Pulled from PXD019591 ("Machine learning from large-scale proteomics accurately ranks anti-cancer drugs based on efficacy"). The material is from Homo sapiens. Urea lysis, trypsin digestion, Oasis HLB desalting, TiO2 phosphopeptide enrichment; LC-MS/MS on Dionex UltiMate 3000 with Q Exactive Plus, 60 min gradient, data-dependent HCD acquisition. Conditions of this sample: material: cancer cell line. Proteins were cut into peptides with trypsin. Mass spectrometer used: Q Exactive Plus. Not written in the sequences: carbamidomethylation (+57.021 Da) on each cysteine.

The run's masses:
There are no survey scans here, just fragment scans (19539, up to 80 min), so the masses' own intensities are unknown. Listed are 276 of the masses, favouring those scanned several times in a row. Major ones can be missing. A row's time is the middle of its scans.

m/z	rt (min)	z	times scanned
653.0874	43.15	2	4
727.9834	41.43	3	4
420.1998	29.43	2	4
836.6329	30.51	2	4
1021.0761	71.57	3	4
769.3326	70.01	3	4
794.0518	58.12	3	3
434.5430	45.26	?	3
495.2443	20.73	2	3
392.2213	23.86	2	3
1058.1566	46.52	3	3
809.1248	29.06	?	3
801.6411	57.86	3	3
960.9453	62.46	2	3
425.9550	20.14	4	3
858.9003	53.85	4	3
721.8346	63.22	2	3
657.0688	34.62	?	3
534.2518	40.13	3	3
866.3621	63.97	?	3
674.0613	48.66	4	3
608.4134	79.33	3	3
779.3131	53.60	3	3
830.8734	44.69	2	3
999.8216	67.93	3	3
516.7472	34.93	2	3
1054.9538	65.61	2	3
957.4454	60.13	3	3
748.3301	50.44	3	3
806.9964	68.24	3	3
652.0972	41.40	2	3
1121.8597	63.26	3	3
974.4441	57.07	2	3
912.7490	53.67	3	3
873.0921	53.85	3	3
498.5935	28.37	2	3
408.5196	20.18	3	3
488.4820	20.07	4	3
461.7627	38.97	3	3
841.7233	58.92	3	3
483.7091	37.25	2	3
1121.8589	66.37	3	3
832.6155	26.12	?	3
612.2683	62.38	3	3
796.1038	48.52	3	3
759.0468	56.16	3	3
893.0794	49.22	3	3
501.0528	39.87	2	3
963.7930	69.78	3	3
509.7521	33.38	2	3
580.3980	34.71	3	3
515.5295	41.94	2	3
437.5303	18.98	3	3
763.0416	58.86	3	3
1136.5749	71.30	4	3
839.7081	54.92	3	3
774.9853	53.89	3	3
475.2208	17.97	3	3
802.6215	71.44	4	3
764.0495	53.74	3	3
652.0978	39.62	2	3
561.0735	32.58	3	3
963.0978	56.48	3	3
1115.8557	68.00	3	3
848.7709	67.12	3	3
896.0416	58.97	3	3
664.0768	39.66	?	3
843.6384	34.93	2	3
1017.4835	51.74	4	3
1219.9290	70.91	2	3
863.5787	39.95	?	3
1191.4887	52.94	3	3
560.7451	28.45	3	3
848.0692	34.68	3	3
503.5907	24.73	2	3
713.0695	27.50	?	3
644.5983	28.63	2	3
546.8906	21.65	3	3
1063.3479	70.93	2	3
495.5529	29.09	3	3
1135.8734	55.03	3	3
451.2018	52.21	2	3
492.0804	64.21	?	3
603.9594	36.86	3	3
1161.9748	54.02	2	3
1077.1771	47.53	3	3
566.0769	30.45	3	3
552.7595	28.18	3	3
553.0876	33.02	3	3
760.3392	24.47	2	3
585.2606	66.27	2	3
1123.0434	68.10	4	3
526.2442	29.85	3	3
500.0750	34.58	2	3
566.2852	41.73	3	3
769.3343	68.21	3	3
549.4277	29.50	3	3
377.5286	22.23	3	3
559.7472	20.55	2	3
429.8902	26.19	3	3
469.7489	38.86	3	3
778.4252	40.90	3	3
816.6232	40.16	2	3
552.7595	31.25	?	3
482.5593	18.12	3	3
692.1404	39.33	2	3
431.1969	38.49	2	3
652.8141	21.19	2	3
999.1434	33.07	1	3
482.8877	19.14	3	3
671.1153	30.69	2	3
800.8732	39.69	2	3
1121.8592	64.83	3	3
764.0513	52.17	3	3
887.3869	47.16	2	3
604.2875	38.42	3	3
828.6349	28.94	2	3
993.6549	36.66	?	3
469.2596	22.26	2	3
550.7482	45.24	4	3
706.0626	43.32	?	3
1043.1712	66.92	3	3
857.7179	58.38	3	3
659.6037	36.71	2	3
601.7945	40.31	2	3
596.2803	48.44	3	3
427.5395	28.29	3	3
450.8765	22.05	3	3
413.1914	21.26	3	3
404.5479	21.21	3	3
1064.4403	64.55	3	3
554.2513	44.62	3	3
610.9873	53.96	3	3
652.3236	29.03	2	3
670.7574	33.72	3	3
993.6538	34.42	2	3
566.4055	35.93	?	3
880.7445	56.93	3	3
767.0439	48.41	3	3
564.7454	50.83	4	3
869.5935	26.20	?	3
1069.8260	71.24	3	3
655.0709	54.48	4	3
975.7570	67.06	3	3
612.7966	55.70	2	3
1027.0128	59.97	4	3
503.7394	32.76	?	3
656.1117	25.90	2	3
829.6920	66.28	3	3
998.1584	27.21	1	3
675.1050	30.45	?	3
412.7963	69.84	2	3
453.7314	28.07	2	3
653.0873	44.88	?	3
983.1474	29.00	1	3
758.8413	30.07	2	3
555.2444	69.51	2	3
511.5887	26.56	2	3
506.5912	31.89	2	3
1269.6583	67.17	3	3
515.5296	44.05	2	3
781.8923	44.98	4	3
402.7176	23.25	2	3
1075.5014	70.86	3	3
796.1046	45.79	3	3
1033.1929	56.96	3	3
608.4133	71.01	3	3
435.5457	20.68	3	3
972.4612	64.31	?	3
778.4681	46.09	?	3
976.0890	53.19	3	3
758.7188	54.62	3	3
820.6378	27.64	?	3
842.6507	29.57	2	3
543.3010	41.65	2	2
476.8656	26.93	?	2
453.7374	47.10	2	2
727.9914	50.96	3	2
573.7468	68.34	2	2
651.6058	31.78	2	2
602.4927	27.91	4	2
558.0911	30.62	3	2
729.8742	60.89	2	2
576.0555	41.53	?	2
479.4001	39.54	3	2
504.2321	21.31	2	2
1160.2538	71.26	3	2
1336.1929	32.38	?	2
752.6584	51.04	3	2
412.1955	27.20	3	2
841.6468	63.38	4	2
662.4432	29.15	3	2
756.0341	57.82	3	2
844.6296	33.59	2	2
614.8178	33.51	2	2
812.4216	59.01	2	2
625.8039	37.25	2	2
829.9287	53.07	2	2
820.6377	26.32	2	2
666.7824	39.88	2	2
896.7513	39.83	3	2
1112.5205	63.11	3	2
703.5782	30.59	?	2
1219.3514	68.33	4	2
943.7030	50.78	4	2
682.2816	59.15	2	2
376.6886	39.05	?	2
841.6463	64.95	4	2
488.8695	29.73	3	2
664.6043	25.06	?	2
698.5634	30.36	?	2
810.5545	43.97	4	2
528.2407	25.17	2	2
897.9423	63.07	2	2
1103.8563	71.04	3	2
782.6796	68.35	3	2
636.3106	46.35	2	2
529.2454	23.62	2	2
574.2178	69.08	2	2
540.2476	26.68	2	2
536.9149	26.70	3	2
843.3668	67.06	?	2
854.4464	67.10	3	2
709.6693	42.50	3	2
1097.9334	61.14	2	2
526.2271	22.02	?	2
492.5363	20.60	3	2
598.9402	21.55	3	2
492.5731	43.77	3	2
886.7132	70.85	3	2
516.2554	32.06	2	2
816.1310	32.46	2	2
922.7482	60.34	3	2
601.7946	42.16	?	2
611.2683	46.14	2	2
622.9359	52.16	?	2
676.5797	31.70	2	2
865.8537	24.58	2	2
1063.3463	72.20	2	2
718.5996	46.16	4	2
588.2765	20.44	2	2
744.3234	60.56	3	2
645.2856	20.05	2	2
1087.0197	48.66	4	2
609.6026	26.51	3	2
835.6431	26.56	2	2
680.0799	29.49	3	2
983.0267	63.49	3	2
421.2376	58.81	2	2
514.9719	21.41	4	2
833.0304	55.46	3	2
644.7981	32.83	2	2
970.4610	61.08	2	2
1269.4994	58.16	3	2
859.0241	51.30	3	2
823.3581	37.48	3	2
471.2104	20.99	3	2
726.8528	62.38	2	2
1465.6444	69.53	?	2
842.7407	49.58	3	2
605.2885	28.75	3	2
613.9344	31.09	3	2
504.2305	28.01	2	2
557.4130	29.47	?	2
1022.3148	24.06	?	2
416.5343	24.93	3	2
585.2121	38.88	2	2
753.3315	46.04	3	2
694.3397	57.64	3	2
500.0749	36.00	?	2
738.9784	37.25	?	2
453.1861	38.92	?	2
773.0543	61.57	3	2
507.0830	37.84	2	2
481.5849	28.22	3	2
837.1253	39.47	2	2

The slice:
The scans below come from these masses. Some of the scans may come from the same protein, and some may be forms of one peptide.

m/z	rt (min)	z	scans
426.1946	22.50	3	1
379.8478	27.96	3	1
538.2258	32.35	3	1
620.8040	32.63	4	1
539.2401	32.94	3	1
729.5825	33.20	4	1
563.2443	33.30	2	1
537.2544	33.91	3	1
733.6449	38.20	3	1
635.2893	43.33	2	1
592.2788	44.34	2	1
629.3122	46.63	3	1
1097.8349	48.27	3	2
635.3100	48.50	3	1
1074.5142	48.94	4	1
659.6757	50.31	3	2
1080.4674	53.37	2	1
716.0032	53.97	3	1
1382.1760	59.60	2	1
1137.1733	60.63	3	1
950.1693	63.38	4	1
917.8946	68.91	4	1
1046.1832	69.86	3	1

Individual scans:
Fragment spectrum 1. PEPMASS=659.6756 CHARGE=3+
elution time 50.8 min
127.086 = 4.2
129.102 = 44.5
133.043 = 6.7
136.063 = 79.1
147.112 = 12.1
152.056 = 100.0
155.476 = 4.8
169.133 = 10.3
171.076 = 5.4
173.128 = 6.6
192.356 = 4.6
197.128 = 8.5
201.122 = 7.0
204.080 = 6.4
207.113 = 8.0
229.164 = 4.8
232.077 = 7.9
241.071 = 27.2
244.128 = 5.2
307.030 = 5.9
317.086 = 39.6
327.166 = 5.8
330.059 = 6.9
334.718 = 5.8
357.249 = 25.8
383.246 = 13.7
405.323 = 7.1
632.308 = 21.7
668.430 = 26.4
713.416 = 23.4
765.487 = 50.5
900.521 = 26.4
Likeliest peptide: KLT[Phospho]VN[Deamidated]GVCASTPPLTPIK, probability 0.60; or something else, probability 0.40
From: ERBB receptor feedback inhibitor 1 (ERRFI1, Q9UJM3), if the peptide is right
Identified fragments: 765.487 [y7]; 129.102 [y1-H2O]; 668.430 [y6]; 357.249 [y3]; 383.246 [y7++]; 147.112 [y1]; 133.043 [imm. C(cam)]; 334.718 [y6++]

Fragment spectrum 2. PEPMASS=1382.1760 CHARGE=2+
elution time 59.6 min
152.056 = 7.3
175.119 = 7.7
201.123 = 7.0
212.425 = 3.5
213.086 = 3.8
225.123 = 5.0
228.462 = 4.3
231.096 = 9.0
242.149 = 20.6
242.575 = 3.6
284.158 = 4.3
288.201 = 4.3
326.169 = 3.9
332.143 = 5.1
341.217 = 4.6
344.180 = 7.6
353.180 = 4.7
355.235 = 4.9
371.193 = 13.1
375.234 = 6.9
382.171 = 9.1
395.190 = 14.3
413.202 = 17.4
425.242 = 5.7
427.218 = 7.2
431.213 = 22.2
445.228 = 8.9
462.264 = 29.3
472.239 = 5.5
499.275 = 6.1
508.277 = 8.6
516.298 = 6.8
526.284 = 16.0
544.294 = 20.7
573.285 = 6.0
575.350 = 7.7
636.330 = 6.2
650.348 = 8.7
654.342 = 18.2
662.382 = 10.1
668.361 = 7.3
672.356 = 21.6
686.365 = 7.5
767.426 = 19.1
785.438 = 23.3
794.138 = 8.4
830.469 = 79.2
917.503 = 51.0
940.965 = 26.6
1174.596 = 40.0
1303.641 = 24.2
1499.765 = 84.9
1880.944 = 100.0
Likeliest peptide: VTTEIQLPSQS[Phospho]PVEEQSPASLSSLR, probability 0.75; or VTTEIQLPS[Phospho]QSPVEEQSPASLSSLR, probability 0.20
Same sequence; the site is what is uncertain.
From: LIM domain only protein 7 (LMO7, Q8WWI1)
Identified fragments under the best match: 1880.944 [y18-H3PO4]; 1499.765 [y14]; 830.469 [y8]; 917.503 [y9]; 1174.596 [y11]; 462.264 [y4]; 940.965 [y18-H3PO4++]; 1303.641 [y12]; 785.438 [b7]; 431.213 [b4]; 672.356 [b6]; 544.294 [b5]; 242.149 [IQ internal]; 767.426 [b7-H2O]; 654.342 [b6-H2O]; 413.202 [b4-H2O]; 526.284 [b5-H2O]; 371.193 [EIQ internal]; 662.382 [y6]; 231.096 [TE internal]; 445.228 [TTEI internal]; 175.119 [y1]; 575.350 [y5]; 344.180 [TEI internal]; 201.123 [b2]; 375.234 [y3]; 516.298 [a5]; 472.239 [TEIQ internal]; 332.143 [TTE internal]; 355.235 [IQL internal]; 353.180 [EIQ-H2O internal]; 284.158 [b3-H2O]; 288.201 [y2]; 326.169 [PVE internal]; 213.086 [TE-H2O internal]

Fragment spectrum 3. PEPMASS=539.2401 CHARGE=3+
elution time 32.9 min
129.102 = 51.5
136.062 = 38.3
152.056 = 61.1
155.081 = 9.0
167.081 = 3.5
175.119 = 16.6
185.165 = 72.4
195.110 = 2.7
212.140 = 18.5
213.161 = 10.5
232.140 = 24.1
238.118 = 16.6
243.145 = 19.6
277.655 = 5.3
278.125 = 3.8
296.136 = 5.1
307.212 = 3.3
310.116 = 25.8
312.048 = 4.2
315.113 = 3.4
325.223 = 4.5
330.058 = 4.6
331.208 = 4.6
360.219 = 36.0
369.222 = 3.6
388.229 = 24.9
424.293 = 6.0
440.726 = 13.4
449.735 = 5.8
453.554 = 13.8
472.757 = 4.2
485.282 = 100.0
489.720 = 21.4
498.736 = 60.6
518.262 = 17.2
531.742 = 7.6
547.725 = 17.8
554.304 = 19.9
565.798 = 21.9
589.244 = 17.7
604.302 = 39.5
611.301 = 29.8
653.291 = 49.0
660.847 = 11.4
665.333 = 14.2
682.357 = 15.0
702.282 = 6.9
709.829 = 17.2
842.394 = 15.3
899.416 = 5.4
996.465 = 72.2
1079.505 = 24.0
Likeliest peptide: VLKT[Phospho]PGCQS[Phospho]PGVGR, probability 0.99
From: Axin-2 (AXIN2, Q9Y2T1)
Identified fragments: 485.282 [y5]; 185.165 [a2]; 996.465 [y10-H3PO4]; 498.736 [y10-H3PO4++]; 653.291 [y12-H3PO4++]; 310.116 [KT[Phospho] internal]; 388.229 [y4]; 232.140 [y2]; 554.304 [y6-H3PO4]; 243.145 [y5++]; 547.725 [y10++]; 589.244 [y11-H3PO4++]; 709.829 [y13-H3PO4++]; 175.119 [y1]; 842.394 [y8-H3PO4]; 682.357 [y7-H3PO4]; 213.161 [b2]; 155.081 [PG internal]; 702.282 [y12++]; 424.293 [b4-H3PO4]; 899.416 [y9-H3PO4]; 277.655 [y6-H3PO4++]; 331.208 [y3]; 315.113 [PGC internal]

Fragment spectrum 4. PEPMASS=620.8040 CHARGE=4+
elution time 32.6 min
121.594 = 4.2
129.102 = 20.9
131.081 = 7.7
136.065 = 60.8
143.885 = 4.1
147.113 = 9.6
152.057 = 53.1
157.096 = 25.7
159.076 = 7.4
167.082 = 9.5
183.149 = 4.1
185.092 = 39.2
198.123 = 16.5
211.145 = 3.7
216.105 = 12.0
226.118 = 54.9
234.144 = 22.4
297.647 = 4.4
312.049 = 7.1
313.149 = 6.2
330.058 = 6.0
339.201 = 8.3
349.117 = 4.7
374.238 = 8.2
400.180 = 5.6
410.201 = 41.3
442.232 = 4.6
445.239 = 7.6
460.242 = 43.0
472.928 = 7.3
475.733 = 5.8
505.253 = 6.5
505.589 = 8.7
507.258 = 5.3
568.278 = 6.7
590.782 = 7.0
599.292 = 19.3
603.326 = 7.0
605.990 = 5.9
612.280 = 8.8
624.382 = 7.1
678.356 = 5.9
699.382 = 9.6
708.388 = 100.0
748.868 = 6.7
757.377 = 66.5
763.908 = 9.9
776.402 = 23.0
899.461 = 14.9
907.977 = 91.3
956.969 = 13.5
Likeliest peptide: ASPSPQPSSQPLQIHRQT[Phospho]PESK, probability 0.90
From: Echinoderm microtubule-associated protein-like 4 (EML4, Q9HC35)
Identified fragments: 708.388 [y12-H3PO4++]; 907.977 [y16-H3PO4++]; 757.377 [y12++]; 226.118 [PQ internal]; 460.242 [y4]; 410.201 [PSPQ internal]; 185.092 [SP internal]; 157.096 [SP-CO internal]; 234.144 [y2]; 129.102 [y1-H2O]; 198.123 [PQ-CO internal]; 956.969 [y16++]; 147.113 [y1]; 167.082 [SP-H2O internal]; 505.589 [y12+++ 13C]; 339.201 [QPL internal]; 131.081 [a2]; 159.076 [b2]; 603.326 [y10-H3PO4++]; 568.278 [b6]; 748.868 [y12-NH3++]; 505.253 [y12+++]; 313.149 [SPQ internal]; 400.180 [QPSS internal]; 507.258 [PSPQP internal]; 442.232 [y4-H2O]; 183.149 [PL-CO internal]; 211.145 [PL internal]

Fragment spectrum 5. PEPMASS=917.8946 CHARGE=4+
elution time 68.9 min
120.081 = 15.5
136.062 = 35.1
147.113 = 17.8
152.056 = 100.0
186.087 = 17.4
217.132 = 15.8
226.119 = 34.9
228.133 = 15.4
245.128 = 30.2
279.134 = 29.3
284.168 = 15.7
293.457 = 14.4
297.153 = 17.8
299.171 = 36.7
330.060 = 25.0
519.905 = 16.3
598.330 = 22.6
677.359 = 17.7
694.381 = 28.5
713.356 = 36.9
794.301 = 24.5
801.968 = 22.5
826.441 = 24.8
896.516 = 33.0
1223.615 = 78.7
Likeliest peptide: LGGS[Phospho]VLGQIPFLQNCEDEDSDEDDELDSVQHK, probability 0.65; or LGGSVLGQIPFLQNCEDEDS[Phospho]DEDDELDSVQHK, probability 0.25
Same sequence; the site is what is uncertain.
From: Striatin-4 (STRN4, Q9NRL3)
Identified fragments under the best match: 713.356 [y6]; 299.171 [LGQ internal]; 694.381 [b8-H3PO4]; 826.441 [y7]; 598.330 [y5]; 297.153 [b4-H3PO4]; 147.113 [y1]; 284.168 [y2]; 120.081 [imm. F]; 228.133 [b3]

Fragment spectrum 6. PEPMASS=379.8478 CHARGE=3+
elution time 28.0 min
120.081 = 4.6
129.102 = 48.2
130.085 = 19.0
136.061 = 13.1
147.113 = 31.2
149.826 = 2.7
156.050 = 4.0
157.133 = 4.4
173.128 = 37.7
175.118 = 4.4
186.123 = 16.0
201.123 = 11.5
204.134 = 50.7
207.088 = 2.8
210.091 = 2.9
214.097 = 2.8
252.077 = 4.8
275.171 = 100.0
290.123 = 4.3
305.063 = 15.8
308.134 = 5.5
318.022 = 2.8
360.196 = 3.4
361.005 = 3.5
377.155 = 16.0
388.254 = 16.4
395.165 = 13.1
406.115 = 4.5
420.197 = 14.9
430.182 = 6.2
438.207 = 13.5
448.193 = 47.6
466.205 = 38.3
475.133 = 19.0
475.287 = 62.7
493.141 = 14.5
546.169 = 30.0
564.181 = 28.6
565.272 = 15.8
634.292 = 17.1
Likeliest peptide: S[Phospho]HTSAVSIAGK, probability 0.98
From: Echinoderm microtubule-associated protein-like 4 (EML4, Q9HC35)
Identified fragments: 275.171 [y3]; 475.287 [y5]; 204.134 [y2]; 129.102 [y1-H2O]; 466.205 [b5-H3PO4]; 173.128 [SI-CO internal]; 147.113 [y1]; 546.169 [b5-H2O]; 564.181 [b5]; 475.133 [b4-H2O]; 130.085 [y1-NH3]; 388.254 [y4]; 186.123 [y2-H2O]; 305.063 [b2]; 565.272 [b6-H3PO4]; 493.141 [b4]; 395.165 [b4-H3PO4]; 201.123 [SI internal]; 308.134 [b3-H3PO4]; 406.115 [b3]; 207.088 [b2-H3PO4]

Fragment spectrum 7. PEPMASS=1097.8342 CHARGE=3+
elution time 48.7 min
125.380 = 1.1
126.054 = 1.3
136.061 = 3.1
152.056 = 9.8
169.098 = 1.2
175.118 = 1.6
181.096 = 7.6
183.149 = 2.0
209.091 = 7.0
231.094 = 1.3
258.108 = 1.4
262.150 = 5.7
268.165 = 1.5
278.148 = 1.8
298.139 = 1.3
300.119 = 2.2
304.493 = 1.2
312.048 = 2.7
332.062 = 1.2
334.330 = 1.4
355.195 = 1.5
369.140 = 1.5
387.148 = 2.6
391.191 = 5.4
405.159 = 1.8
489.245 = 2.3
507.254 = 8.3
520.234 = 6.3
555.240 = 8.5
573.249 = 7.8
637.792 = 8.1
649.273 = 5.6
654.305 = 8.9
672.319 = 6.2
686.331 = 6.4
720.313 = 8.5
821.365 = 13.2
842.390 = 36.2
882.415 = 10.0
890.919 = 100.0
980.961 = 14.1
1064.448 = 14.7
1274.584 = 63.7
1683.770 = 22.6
Likeliest peptide: VSSTESVIQSNTPT[Phospho]PPPSQPLNETAEEESR, probability 0.40; or VS[Phospho]STESVIQSNTPTPPPSQPLNETAEEESR, probability 0.15; or VSSTESVIQSNT[Phospho]PTPPPSQPLNETAEEESR, probability 0.10; or VSSTES[Phospho]VIQSNTPTPPPSQPLNETAEEESR, probability 0.10; or something else, probability 0.25
Same sequence; the site is what is uncertain.
From: Echinoderm microtubule-associated protein-like 4 (EML4, Q9HC35), if the peptide is right
Identified fragments under the best match: 890.919 [y16++]; 1274.584 [y11]; 842.390 [y15++]; 1683.770 [y15]; 1064.448 [y9]; 980.961 [y18-H3PO4++]; 821.365 [y7]; 882.415 [y16-NH3++]; 720.313 [y6]; 507.254 [PPPSQ internal]; 637.792 [y11++]; 573.249 [b6-H2O]; 520.234 [y4]; 672.319 [b7-H2O]; 262.150 [y2]; 649.273 [y5]; 391.191 [y3]; 405.159 [SSTE internal]; 175.118 [y1]; 231.094 [TE internal]; 169.098 [b2-H2O]

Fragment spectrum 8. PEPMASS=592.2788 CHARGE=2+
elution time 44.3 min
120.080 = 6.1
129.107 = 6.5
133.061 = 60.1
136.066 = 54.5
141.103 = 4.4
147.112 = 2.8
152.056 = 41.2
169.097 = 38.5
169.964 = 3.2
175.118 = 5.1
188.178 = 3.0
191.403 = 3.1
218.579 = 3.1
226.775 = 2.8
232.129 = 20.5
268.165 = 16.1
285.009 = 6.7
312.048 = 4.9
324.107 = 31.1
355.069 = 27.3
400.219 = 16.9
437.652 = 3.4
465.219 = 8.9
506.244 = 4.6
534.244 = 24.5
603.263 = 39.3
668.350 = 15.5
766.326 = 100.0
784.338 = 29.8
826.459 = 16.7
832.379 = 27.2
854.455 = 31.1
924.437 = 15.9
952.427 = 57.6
Likeliest peptide: RS[Phospho]PLSYPAVN, probability 0.99
From: Dedicator of cytokinesis protein 4 (DOCK4, Q8N1I0)
Identified fragments: 766.326 [b6-H2O]; 133.061 [y1]; 952.427 [b8]; 603.263 [b5-H2O]; 169.097 [PA internal]; 324.107 [b2]; 854.455 [b8-H3PO4]; 784.338 [b6]; 534.244 [b4]; 232.129 [y2]; 400.219 [y4]; 268.165 [PAV internal]; 924.437 [a8]; 506.244 [a4]; 141.103 [PA-CO internal]

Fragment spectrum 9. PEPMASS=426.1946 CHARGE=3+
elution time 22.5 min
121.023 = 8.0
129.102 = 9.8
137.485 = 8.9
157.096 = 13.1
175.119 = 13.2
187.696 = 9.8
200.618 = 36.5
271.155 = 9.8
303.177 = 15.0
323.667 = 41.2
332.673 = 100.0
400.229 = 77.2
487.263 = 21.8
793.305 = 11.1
Likeliest peptide: HTTSVS[Phospho]PSPAGR, probability 0.60; or HTTS[Phospho]VSPSPAGR, probability 0.15; or HT[Phospho]TSVSPSPAGR, probability 0.10; or HTT[Phospho]SVSPSPAGR, probability 0.05
Same sequence; the site is what is uncertain.
From: Dedicator of cytokinesis protein 4 (DOCK4, Q8N1I0)
Identified fragments under the best match: 400.229 [y4]; 200.618 [y4++]; 487.263 [y5]; 303.177 [y3]; 175.119 [y1]

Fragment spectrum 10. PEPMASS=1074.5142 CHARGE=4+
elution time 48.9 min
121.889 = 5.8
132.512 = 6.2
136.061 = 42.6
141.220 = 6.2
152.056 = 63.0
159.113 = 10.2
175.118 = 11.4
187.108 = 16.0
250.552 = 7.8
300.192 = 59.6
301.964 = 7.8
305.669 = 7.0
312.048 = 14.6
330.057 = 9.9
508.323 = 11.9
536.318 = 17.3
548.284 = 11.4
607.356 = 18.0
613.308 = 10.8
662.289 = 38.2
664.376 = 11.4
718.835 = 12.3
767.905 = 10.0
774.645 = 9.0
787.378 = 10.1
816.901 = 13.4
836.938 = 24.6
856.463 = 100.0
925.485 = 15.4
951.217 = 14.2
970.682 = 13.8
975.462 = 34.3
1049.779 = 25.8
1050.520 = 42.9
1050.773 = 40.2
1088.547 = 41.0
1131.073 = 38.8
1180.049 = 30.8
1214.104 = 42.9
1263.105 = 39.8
Likeliest peptide: SVLVHAGSQGQSSALLHPS[Phospho]PTNQQASPVIHYS[Phospho]PTNQQLR, probability 0.75; or SVLVHAGSQGQSSALLHPSPTNQQAS[Phospho]PVIHYS[Phospho]PTNQQLR, probability 0.05; or something else, probability 0.20
Same sequence; the site is what is uncertain.
From: Nuclear factor of activated T-cells, cytoplasmic 2 (NFATC2, Q13469)
Identified fragments under the best match: 856.463 [y7]; 300.192 [b3]; 1088.547 [y9-H3PO4]; 1263.105 [y22-H3PO4++]; 1131.073 [y20-H3PO4++]; 662.289 [y10++]; 1180.049 [y20++]; 836.938 [b17++]; 607.356 [b6]; 536.318 [b5]; 187.108 [b2]; 925.485 [y8-H3PO4]; 816.901 [y13++]; 718.835 [y11++]; 508.323 [a5]; 175.118 [y1]; 664.376 [b7]; 613.308 [y10-H3PO4++]; 159.113 [a2]; 767.905 [y13-H3PO4++]

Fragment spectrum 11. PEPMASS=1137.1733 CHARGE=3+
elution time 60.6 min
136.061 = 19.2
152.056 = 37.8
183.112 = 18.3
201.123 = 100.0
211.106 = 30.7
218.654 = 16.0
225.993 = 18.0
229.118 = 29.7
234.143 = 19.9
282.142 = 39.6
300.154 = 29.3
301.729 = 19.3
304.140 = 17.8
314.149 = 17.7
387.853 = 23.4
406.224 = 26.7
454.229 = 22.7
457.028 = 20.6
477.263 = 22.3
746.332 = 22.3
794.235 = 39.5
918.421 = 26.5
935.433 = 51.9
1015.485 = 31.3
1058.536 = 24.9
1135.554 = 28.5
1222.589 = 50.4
Likeliest peptide: EVAATEEDVTRLPS[Phospho]PTS[Phospho]PFSSLSQDQAATSK, probability 0.40; or EVAATEEDVT[Phospho]RLPSPTS[Phospho]PFSSLSQDQAATSK, probability 0.10; or EVAATEEDVT[Phospho]RLPS[Phospho]PTSPFSSLSQDQAATSK, probability 0.10; or EVAAT[Phospho]EEDVTRLPSPTS[Phospho]PFSSLSQDQAATSK, probability 0.05; or something else, probability 0.35
Same sequence; the site is what is uncertain.
From: LIM domain only protein 7 (LMO7, Q8WWI1), if the peptide is right
Identified fragments under the best match: 201.123 [a2]; 935.433 [y9]; 1222.589 [y12]; 282.142 [b3-H2O]; 211.106 [b2-H2O]; 229.118 [b2]; 300.154 [b3]; 1135.554 [y11]; 406.224 [y4]; 918.421 [y9-NH3]; 454.229 [b5-H2O]; 477.263 [y5]; 234.143 [y2]

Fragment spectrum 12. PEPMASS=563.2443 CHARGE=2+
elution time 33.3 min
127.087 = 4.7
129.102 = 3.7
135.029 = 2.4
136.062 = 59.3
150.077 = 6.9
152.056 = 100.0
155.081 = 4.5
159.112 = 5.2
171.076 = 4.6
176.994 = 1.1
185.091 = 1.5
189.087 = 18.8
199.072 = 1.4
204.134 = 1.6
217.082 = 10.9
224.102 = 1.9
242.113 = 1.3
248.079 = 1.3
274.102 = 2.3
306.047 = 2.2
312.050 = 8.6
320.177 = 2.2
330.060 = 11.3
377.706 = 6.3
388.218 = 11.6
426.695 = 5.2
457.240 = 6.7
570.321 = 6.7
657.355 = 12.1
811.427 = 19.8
Likeliest peptide: SEGPSLS[Phospho]PSGK, probability 0.98
From: Uncharacterized protein C17orf100 (C17orf100, A8MU93)
Identified fragments: 811.427 [y9-H3PO4]; 189.087 [a2]; 657.355 [y7-H3PO4]; 388.218 [y4]; 217.082 [b2]; 457.240 [y5-H3PO4]; 570.321 [y6-H3PO4]; 377.706 [y8-H3PO4++]; 426.695 [y8++]; 129.102 [y1-H2O]; 274.102 [b3]; 224.102 [GPS-H2O internal]; 204.134 [y2]; 199.072 [b2-H2O]; 242.113 [GPS internal]

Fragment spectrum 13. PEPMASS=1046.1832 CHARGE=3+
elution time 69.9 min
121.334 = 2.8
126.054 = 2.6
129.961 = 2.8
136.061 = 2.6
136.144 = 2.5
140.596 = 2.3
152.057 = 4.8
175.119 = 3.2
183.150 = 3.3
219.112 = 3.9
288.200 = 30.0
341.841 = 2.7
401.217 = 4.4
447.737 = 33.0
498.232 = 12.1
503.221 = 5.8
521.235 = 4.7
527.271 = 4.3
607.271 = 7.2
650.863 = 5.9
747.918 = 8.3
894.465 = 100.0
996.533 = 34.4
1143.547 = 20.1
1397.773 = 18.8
Likeliest peptide: ASGSFAPISQTPPSFS[Phospho]PPPPLVPPAPEDLR, probability 0.65; or ASGSFAPISQTPPS[Phospho]FSPPPPLVPPAPEDLR, probability 0.20; or something else, probability 0.15
Same sequence; the site is what is uncertain.
From: Sorbin and SH3 domain-containing protein 1 (SORBS1, Q9BX66)
Identified fragments under the best match: 894.465 [y8]; 996.533 [y19-H3PO4++]; 447.737 [y8++]; 288.200 [y2]; 1397.773 [y13]; 747.918 [y14++]; 607.271 [PPAPED internal]; 650.863 [y12++]; 503.221 [b6-H2O]; 521.235 [b6]; 219.112 [FA internal]; 175.119 [y1]

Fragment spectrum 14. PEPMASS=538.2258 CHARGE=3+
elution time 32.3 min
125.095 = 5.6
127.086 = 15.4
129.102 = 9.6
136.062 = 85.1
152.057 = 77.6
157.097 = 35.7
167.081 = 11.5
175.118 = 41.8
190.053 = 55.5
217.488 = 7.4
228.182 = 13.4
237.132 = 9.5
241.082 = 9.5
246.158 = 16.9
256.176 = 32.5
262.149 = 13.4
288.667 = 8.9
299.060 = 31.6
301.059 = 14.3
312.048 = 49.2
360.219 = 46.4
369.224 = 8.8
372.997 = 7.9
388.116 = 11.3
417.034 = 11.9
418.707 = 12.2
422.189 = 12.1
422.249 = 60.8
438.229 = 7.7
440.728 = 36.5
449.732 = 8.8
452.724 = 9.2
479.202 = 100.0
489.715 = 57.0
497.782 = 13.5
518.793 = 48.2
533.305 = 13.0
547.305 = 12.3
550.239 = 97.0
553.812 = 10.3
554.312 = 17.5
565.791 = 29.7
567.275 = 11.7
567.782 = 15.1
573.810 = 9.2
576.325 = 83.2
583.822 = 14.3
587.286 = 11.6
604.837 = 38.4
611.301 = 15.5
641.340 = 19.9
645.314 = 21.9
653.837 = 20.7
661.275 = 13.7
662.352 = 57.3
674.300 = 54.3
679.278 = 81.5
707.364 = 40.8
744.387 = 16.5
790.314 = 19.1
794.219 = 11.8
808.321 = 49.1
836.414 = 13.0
Likeliest peptide: unassigned

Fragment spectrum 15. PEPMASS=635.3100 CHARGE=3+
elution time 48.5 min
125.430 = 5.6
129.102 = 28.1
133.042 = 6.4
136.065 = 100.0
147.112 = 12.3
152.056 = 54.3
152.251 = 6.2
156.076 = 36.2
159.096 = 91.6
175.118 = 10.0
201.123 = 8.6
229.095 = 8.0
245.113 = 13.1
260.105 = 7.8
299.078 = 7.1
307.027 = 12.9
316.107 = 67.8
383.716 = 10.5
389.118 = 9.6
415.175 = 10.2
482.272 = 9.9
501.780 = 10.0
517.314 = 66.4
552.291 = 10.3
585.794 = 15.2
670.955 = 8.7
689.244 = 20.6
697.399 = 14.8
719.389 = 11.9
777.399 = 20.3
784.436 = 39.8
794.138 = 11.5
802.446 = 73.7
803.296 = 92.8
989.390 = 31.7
Likeliest peptide: KGIAFPTSISVNNCVCH, probability 0.99
From: Proliferation-associated protein 2G4 (PA2G4, Q9UQ80)
Identified fragments: 803.296 [y6]; 802.446 [b8]; 316.107 [y2]; 517.314 [b5]; 784.436 [b8-H2O]; 156.076 [y1]; 989.390 [y8]; 689.244 [y5]; 697.399 [b7-H2O]; 415.175 [y3]; 501.780 [b10++]; 201.123 [SI internal]; 260.105 [CV internal]; 133.042 [imm. C(cam)]

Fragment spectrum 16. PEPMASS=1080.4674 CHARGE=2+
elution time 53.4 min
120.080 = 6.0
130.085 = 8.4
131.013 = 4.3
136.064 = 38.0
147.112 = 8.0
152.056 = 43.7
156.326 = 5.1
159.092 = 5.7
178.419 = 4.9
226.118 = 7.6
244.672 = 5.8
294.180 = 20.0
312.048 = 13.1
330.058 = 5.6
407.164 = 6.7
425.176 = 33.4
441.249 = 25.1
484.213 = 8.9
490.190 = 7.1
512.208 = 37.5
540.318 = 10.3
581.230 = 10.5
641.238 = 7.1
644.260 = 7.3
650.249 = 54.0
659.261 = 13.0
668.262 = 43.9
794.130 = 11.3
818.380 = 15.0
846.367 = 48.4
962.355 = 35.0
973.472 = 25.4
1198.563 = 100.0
Likeliest peptide: [Acetyl]-ASSHSSS[Phospho]PVPQGSSSDVFFK, probability 0.50; or [Acetyl]-ASSHSS[Phospho]SPVPQGSSSDVFFK, probability 0.35
Same sequence; the site is what is uncertain.
From: Vacuolar protein sorting-associated protein 54 (VPS54, Q9P1Q0)
Identified fragments under the best match: 1198.563 [y11]; 668.262 [b7-H3PO4]; 512.208 [b5]; 962.355 [b9]; 425.176 [b4]; 973.472 [y9]; 441.249 [y3]; 294.180 [y2]; 581.230 [b6-H2O]; 540.318 [y4]; 484.213 [a5]; 130.085 [y1-NH3]; 147.112 [y1]; 226.118 [PQ internal]; 407.164 [b4-H2O]; 120.080 [imm. F]

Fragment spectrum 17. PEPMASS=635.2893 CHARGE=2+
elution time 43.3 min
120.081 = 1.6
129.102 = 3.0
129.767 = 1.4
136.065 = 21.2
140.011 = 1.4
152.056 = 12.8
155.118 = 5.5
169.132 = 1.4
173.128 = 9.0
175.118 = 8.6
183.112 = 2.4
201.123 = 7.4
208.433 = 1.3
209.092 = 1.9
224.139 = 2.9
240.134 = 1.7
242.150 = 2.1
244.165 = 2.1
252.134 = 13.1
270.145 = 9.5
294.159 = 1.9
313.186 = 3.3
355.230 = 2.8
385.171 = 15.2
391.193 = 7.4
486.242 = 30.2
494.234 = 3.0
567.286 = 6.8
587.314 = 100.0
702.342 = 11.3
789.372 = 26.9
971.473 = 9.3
Likeliest peptide: LSS[Phospho]LSDPVSER, probability 0.98
From: Sorbin and SH3 domain-containing protein 1 (SORBS1, Q9BX66)
Identified fragments: 587.314 [y5]; 486.242 [y9-H3PO4++]; 789.372 [y7]; 702.342 [y6]; 270.145 [b3-H3PO4]; 971.473 [y9-H3PO4]; 173.128 [a2]; 175.118 [y1]; 201.123 [b2]; 391.193 [y3]; 183.112 [b2-H2O]; 294.159 [y5++]

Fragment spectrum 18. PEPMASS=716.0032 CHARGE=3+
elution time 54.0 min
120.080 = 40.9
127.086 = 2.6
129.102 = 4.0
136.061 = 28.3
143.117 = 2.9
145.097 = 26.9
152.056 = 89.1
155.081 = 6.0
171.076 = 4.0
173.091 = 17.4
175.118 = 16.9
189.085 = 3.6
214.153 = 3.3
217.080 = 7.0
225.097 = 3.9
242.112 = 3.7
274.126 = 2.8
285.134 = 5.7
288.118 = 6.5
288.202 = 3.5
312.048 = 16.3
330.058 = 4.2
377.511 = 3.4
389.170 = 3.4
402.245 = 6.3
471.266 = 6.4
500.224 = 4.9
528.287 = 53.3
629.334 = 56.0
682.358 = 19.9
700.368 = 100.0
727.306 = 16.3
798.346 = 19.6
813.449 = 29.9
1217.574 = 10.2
Likeliest peptide: ATSEIFHSQSFLATGS[Phospho]NLR, probability 0.99
From: Septin-10 (SEPTIN10, Q9P0V9)
Identified fragments: 700.368 [y7-H3PO4]; 629.334 [y6-H3PO4]; 528.287 [y5-H3PO4]; 120.080 [imm. F]; 813.449 [y8-H3PO4]; 145.097 [a2]; 798.346 [y7]; 173.091 [b2]; 175.118 [y1]; 727.306 [y6]; 217.080 [SE internal]; 471.266 [y4-H3PO4]; 402.245 [y3]; 155.081 [b2-H2O]; 285.134 [FH internal]; 500.224 [FHSQ internal]; 171.076 [TS-H2O internal]; 225.097 [HS internal]; 242.112 [b3-H2O]; 189.085 [TS internal]; 288.202 [y2]

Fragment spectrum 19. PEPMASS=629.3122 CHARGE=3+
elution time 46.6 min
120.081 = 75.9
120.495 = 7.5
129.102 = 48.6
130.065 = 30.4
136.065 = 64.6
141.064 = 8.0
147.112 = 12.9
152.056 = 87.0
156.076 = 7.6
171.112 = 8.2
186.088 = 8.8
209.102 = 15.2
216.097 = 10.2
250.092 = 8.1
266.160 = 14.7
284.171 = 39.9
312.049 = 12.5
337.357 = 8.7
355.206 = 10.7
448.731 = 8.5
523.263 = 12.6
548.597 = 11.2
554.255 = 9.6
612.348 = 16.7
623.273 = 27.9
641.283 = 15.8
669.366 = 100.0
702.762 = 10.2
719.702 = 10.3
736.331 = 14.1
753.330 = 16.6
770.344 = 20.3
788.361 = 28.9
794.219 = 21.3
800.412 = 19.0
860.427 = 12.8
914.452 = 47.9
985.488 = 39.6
Likeliest peptide: PTGPSNSFLANMGGTVAHK, probability 0.99
From: Splicing factor 45 (RBM17, Q96I25)
Identified fragments: 669.366 [y7]; 120.081 [imm. F]; 129.102 [y1-H2O]; 914.452 [y9]; 284.171 [y2]; 985.488 [y10]; 788.361 [b8]; 623.273 [b7-H2O]; 770.344 [b8-H2O]; 800.412 [y8]; 612.348 [y6]; 641.283 [b7]; 209.102 [AH internal]; 266.160 [y2-H2O]; 147.112 [y1]; 355.206 [y3]; 216.097 [GGT internal]; 554.255 [b6]; 186.088 [AN internal]; 448.731 [y9-H2O++]; 171.112 [a2]

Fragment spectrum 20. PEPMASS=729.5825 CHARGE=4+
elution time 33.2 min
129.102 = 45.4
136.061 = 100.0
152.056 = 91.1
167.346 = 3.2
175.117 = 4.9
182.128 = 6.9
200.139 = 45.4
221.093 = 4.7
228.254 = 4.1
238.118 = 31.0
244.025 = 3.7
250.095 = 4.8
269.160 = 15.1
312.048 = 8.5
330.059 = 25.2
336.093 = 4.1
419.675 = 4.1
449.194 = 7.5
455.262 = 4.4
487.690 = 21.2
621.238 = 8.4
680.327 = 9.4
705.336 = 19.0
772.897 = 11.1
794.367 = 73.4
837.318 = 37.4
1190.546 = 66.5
Likeliest peptide: AKS[Phospho]PAPGLASGDRPPSVSSVHSEGDCNR, probability 0.25; or AKSPAPGLAS[Phospho]GDRPPSVSSVHSEGDCNR, probability 0.20; or AKSPAPGLASGDRPPSVS[Phospho]SVHSEGDCNR, probability 0.15; or AKSPAPGLASGDRPPS[Phospho]VSSVHSEGDCNR, probability 0.15; or something else, probability 0.25
Same sequence; the site is what is uncertain.
From: Nuclear receptor corepressor 2 (NCOR2, Q9Y618), if the peptide is right
Identified fragments under the best match: 794.367 [y23+++]; 200.139 [b2]; 837.318 [y7]; 487.690 [y8++]; 269.160 [b3-H3PO4]; 621.238 [y5]; 449.194 [y3]; 182.128 [b2-H2O]; 175.117 [y1]; 336.093 [S[Phospho]PA internal]

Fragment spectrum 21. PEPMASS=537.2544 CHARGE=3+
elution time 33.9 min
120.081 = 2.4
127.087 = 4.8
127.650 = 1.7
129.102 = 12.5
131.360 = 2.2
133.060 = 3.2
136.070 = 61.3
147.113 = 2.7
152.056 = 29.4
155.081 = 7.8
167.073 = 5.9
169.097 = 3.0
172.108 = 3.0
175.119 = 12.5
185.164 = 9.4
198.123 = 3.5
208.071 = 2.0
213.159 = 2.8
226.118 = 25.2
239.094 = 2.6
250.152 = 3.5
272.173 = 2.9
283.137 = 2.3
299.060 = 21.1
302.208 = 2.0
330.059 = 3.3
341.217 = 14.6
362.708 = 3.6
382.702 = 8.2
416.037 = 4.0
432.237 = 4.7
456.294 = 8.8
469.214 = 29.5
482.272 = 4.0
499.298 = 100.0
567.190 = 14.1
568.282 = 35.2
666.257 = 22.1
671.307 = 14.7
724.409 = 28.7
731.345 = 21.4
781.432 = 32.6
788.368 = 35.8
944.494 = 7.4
Likeliest peptide: S[Phospho]RQDVYGPQPQVR, probability 0.99
From: Catenin delta-1 (CTNND1, O60716)
Identified fragments: 499.298 [y4]; 788.368 [b7-H3PO4]; 568.282 [b5-H3PO4]; 781.432 [y7]; 469.214 [b4-H3PO4]; 724.409 [y6]; 226.118 [PQ internal]; 666.257 [b5]; 731.345 [b6-H3PO4]; 567.190 [b4]; 175.119 [y1]; 382.702 [y7-NH3++]; 155.081 [GP internal]; 944.494 [y8]; 127.087 [GP-CO internal]; 482.272 [y4-NH3]; 362.708 [y6++]; 250.152 [y4++]; 198.123 [PQ-CO internal]; 283.137 [GPQ internal]

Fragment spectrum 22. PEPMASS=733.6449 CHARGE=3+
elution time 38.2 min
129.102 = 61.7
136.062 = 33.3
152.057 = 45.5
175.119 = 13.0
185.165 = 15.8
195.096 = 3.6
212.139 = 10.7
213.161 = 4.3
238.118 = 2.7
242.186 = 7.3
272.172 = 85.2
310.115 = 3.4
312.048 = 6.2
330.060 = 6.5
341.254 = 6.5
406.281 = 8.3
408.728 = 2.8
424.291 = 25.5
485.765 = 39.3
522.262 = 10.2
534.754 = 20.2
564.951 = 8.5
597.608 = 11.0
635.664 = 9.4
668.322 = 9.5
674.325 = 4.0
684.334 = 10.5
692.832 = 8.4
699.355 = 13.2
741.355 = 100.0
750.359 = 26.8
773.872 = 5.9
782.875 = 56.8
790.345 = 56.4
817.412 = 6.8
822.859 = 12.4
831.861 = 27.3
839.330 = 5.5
Relative to scan 3, this peptide measures about 583.21 Da heavier. The peaks in common include that scan's b2 and y1. Shifted by that mass, divided by the ion's charge: that scan's y5++ to 534.754 (y9++ here), y10++ to 839.330 (y14++ here).
Likeliest peptide: VLKT[Phospho]PGCQS[Phospho]PGVGRYS[Phospho]PR, probability 0.90
From: Axin-2 (AXIN2, Q9Y2T1)
Identified fragments: 272.172 [y2]; 790.345 [b14-H2O++]; 485.765 [y9-H3PO4++]; 750.359 [b14-H3PO4++]; 424.291 [b4-H3PO4]; 534.754 [y9++]; 185.165 [a2]; 175.119 [y1]; 522.262 [b4]; 341.254 [b3]; 839.330 [y14++]; 213.161 [b2]; 408.728 [y7-H3PO4++]

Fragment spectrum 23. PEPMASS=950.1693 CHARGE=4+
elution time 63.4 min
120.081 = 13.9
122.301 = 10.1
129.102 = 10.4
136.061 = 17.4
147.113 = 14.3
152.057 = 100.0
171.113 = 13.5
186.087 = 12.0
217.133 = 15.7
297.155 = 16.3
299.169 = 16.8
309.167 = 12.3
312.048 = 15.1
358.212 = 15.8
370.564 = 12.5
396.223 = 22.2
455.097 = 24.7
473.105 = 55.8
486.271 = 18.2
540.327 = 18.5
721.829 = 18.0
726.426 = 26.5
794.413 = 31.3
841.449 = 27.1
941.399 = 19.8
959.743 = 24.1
Likeliest peptide: LGGS[Phospho]VLGQIPFLQNCEDEDSDEDDELDSVQHKK as its M+1 isotope, probability 0.65; or LGGSVLGQIPFLQNCEDEDS[Phospho]DEDDELDSVQHKK as its M+1 isotope, probability 0.25
Same sequence; the site is what is uncertain.
From: Striatin-4 (STRN4, Q9NRL3)
Identified fragments under the best match: 841.449 [y7]; 726.426 [y6]; 396.223 [b5-H3PO4]; 540.327 [y4]; 486.271 [QIPF internal]; 299.169 [LGQ internal]; 297.155 [b4-H3PO4]; 358.212 [IPF internal]; 147.113 [y1]; 120.081 [imm. F]; 171.113 [b2]; 129.102 [y1-H2O]

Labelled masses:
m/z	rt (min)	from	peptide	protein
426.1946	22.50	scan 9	HTTSVS[Phospho]PSPAGR (site uncertain)	DOCK4
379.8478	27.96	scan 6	S[Phospho]HTSAVSIAGK	EML4
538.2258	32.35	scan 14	unknown	-
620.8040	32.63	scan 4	ASPSPQPSSQPLQIHRQT[Phospho]PESK	EML4
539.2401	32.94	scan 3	VLKT[Phospho]PGCQS[Phospho]PGVGR	AXIN2
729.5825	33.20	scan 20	AKS[Phospho]PAPGLASGDRPPSVSSVHSEGDCNR (only a guess)	NCOR2, if the peptide is right
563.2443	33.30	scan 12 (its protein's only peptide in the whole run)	SEGPSLS[Phospho]PSGK	C17orf100 (rests on one peptide)
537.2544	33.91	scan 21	S[Phospho]RQDVYGPQPQVR	CTNND1
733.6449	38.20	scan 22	VLKT[Phospho]PGCQS[Phospho]PGVGRYS[Phospho]PR	AXIN2
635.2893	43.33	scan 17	LSS[Phospho]LSDPVSER	SORBS1
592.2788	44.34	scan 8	RS[Phospho]PLSYPAVN	DOCK4
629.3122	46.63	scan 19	PTGPSNSFLANMGGTVAHK	RBM17
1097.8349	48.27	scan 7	VSSTESVIQSNTPT[Phospho]PPPSQPLNETAEEESR (only a guess)	EML4, if the peptide is right
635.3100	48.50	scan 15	KGIAFPTSISVNNCVCH	PA2G4
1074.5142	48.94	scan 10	SVLVHAGSQGQSSALLHPS[Phospho]PTNQQASPVIHYS[Phospho]PTNQQLR (site uncertain)	NFATC2
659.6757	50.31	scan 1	KLT[Phospho]VN[Deamidated]GVCASTPPLTPIK (uncertain)	ERRFI1, if the peptide is right
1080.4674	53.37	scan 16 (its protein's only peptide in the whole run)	[Acetyl]-ASSHSSS[Phospho]PVPQGSSSDVFFK (site uncertain)	VPS54 (rests on one peptide)
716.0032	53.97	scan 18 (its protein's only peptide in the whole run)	ATSEIFHSQSFLATGS[Phospho]NLR	SEPTIN10 (rests on one peptide)
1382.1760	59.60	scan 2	VTTEIQLPSQS[Phospho]PVEEQSPASLSSLR (site uncertain)	LMO7
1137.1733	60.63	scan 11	EVAATEEDVTRLPS[Phospho]PTS[Phospho]PFSSLSQDQAATSK (only a guess)	LMO7, if the peptide is right
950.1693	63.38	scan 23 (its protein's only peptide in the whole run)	LGGS[Phospho]VLGQIPFLQNCEDEDSDEDDELDSVQHKK as its M+1 isotope (site uncertain)	STRN4 (rests on one peptide)
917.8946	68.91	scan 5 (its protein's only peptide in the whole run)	LGGS[Phospho]VLGQIPFLQNCEDEDSDEDDELDSVQHK (site uncertain)	STRN4 (rests on one peptide)
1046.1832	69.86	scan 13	ASGSFAPISQTPPSFS[Phospho]PPPPLVPPAPEDLR (site uncertain)	SORBS1

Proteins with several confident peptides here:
- Scans 3 and 22: 2 peptides of Axin-2 (AXIN2, Q9Y2T1). These scans cover residues 446-463 of its 843 residues.
- Scans 4 and 6: 2 peptides of Echinoderm microtubule-associated protein-like 4 (EML4, Q9HC35). These scans cover residues 94-104 and 143-164 of its 981 residues. Scan 7 may belong here too.
- Scans 5 and 23: 2 peptides of Striatin-4 (STRN4, Q9NRL3). These scans cover residues 257-289 of its 753 residues.
- Scans 8 and 9: 2 peptides of Dedicator of cytokinesis protein 4 (DOCK4, Q8N1I0). These scans cover residues 1630-1639 and 1803-1814 of its 1966 residues.
- Scans 13 and 17: 2 peptides of Sorbin and SH3 domain-containing protein 1 (SORBS1, Q9BX66). These scans cover residues 227-256 and 324-334 of its 1292 residues.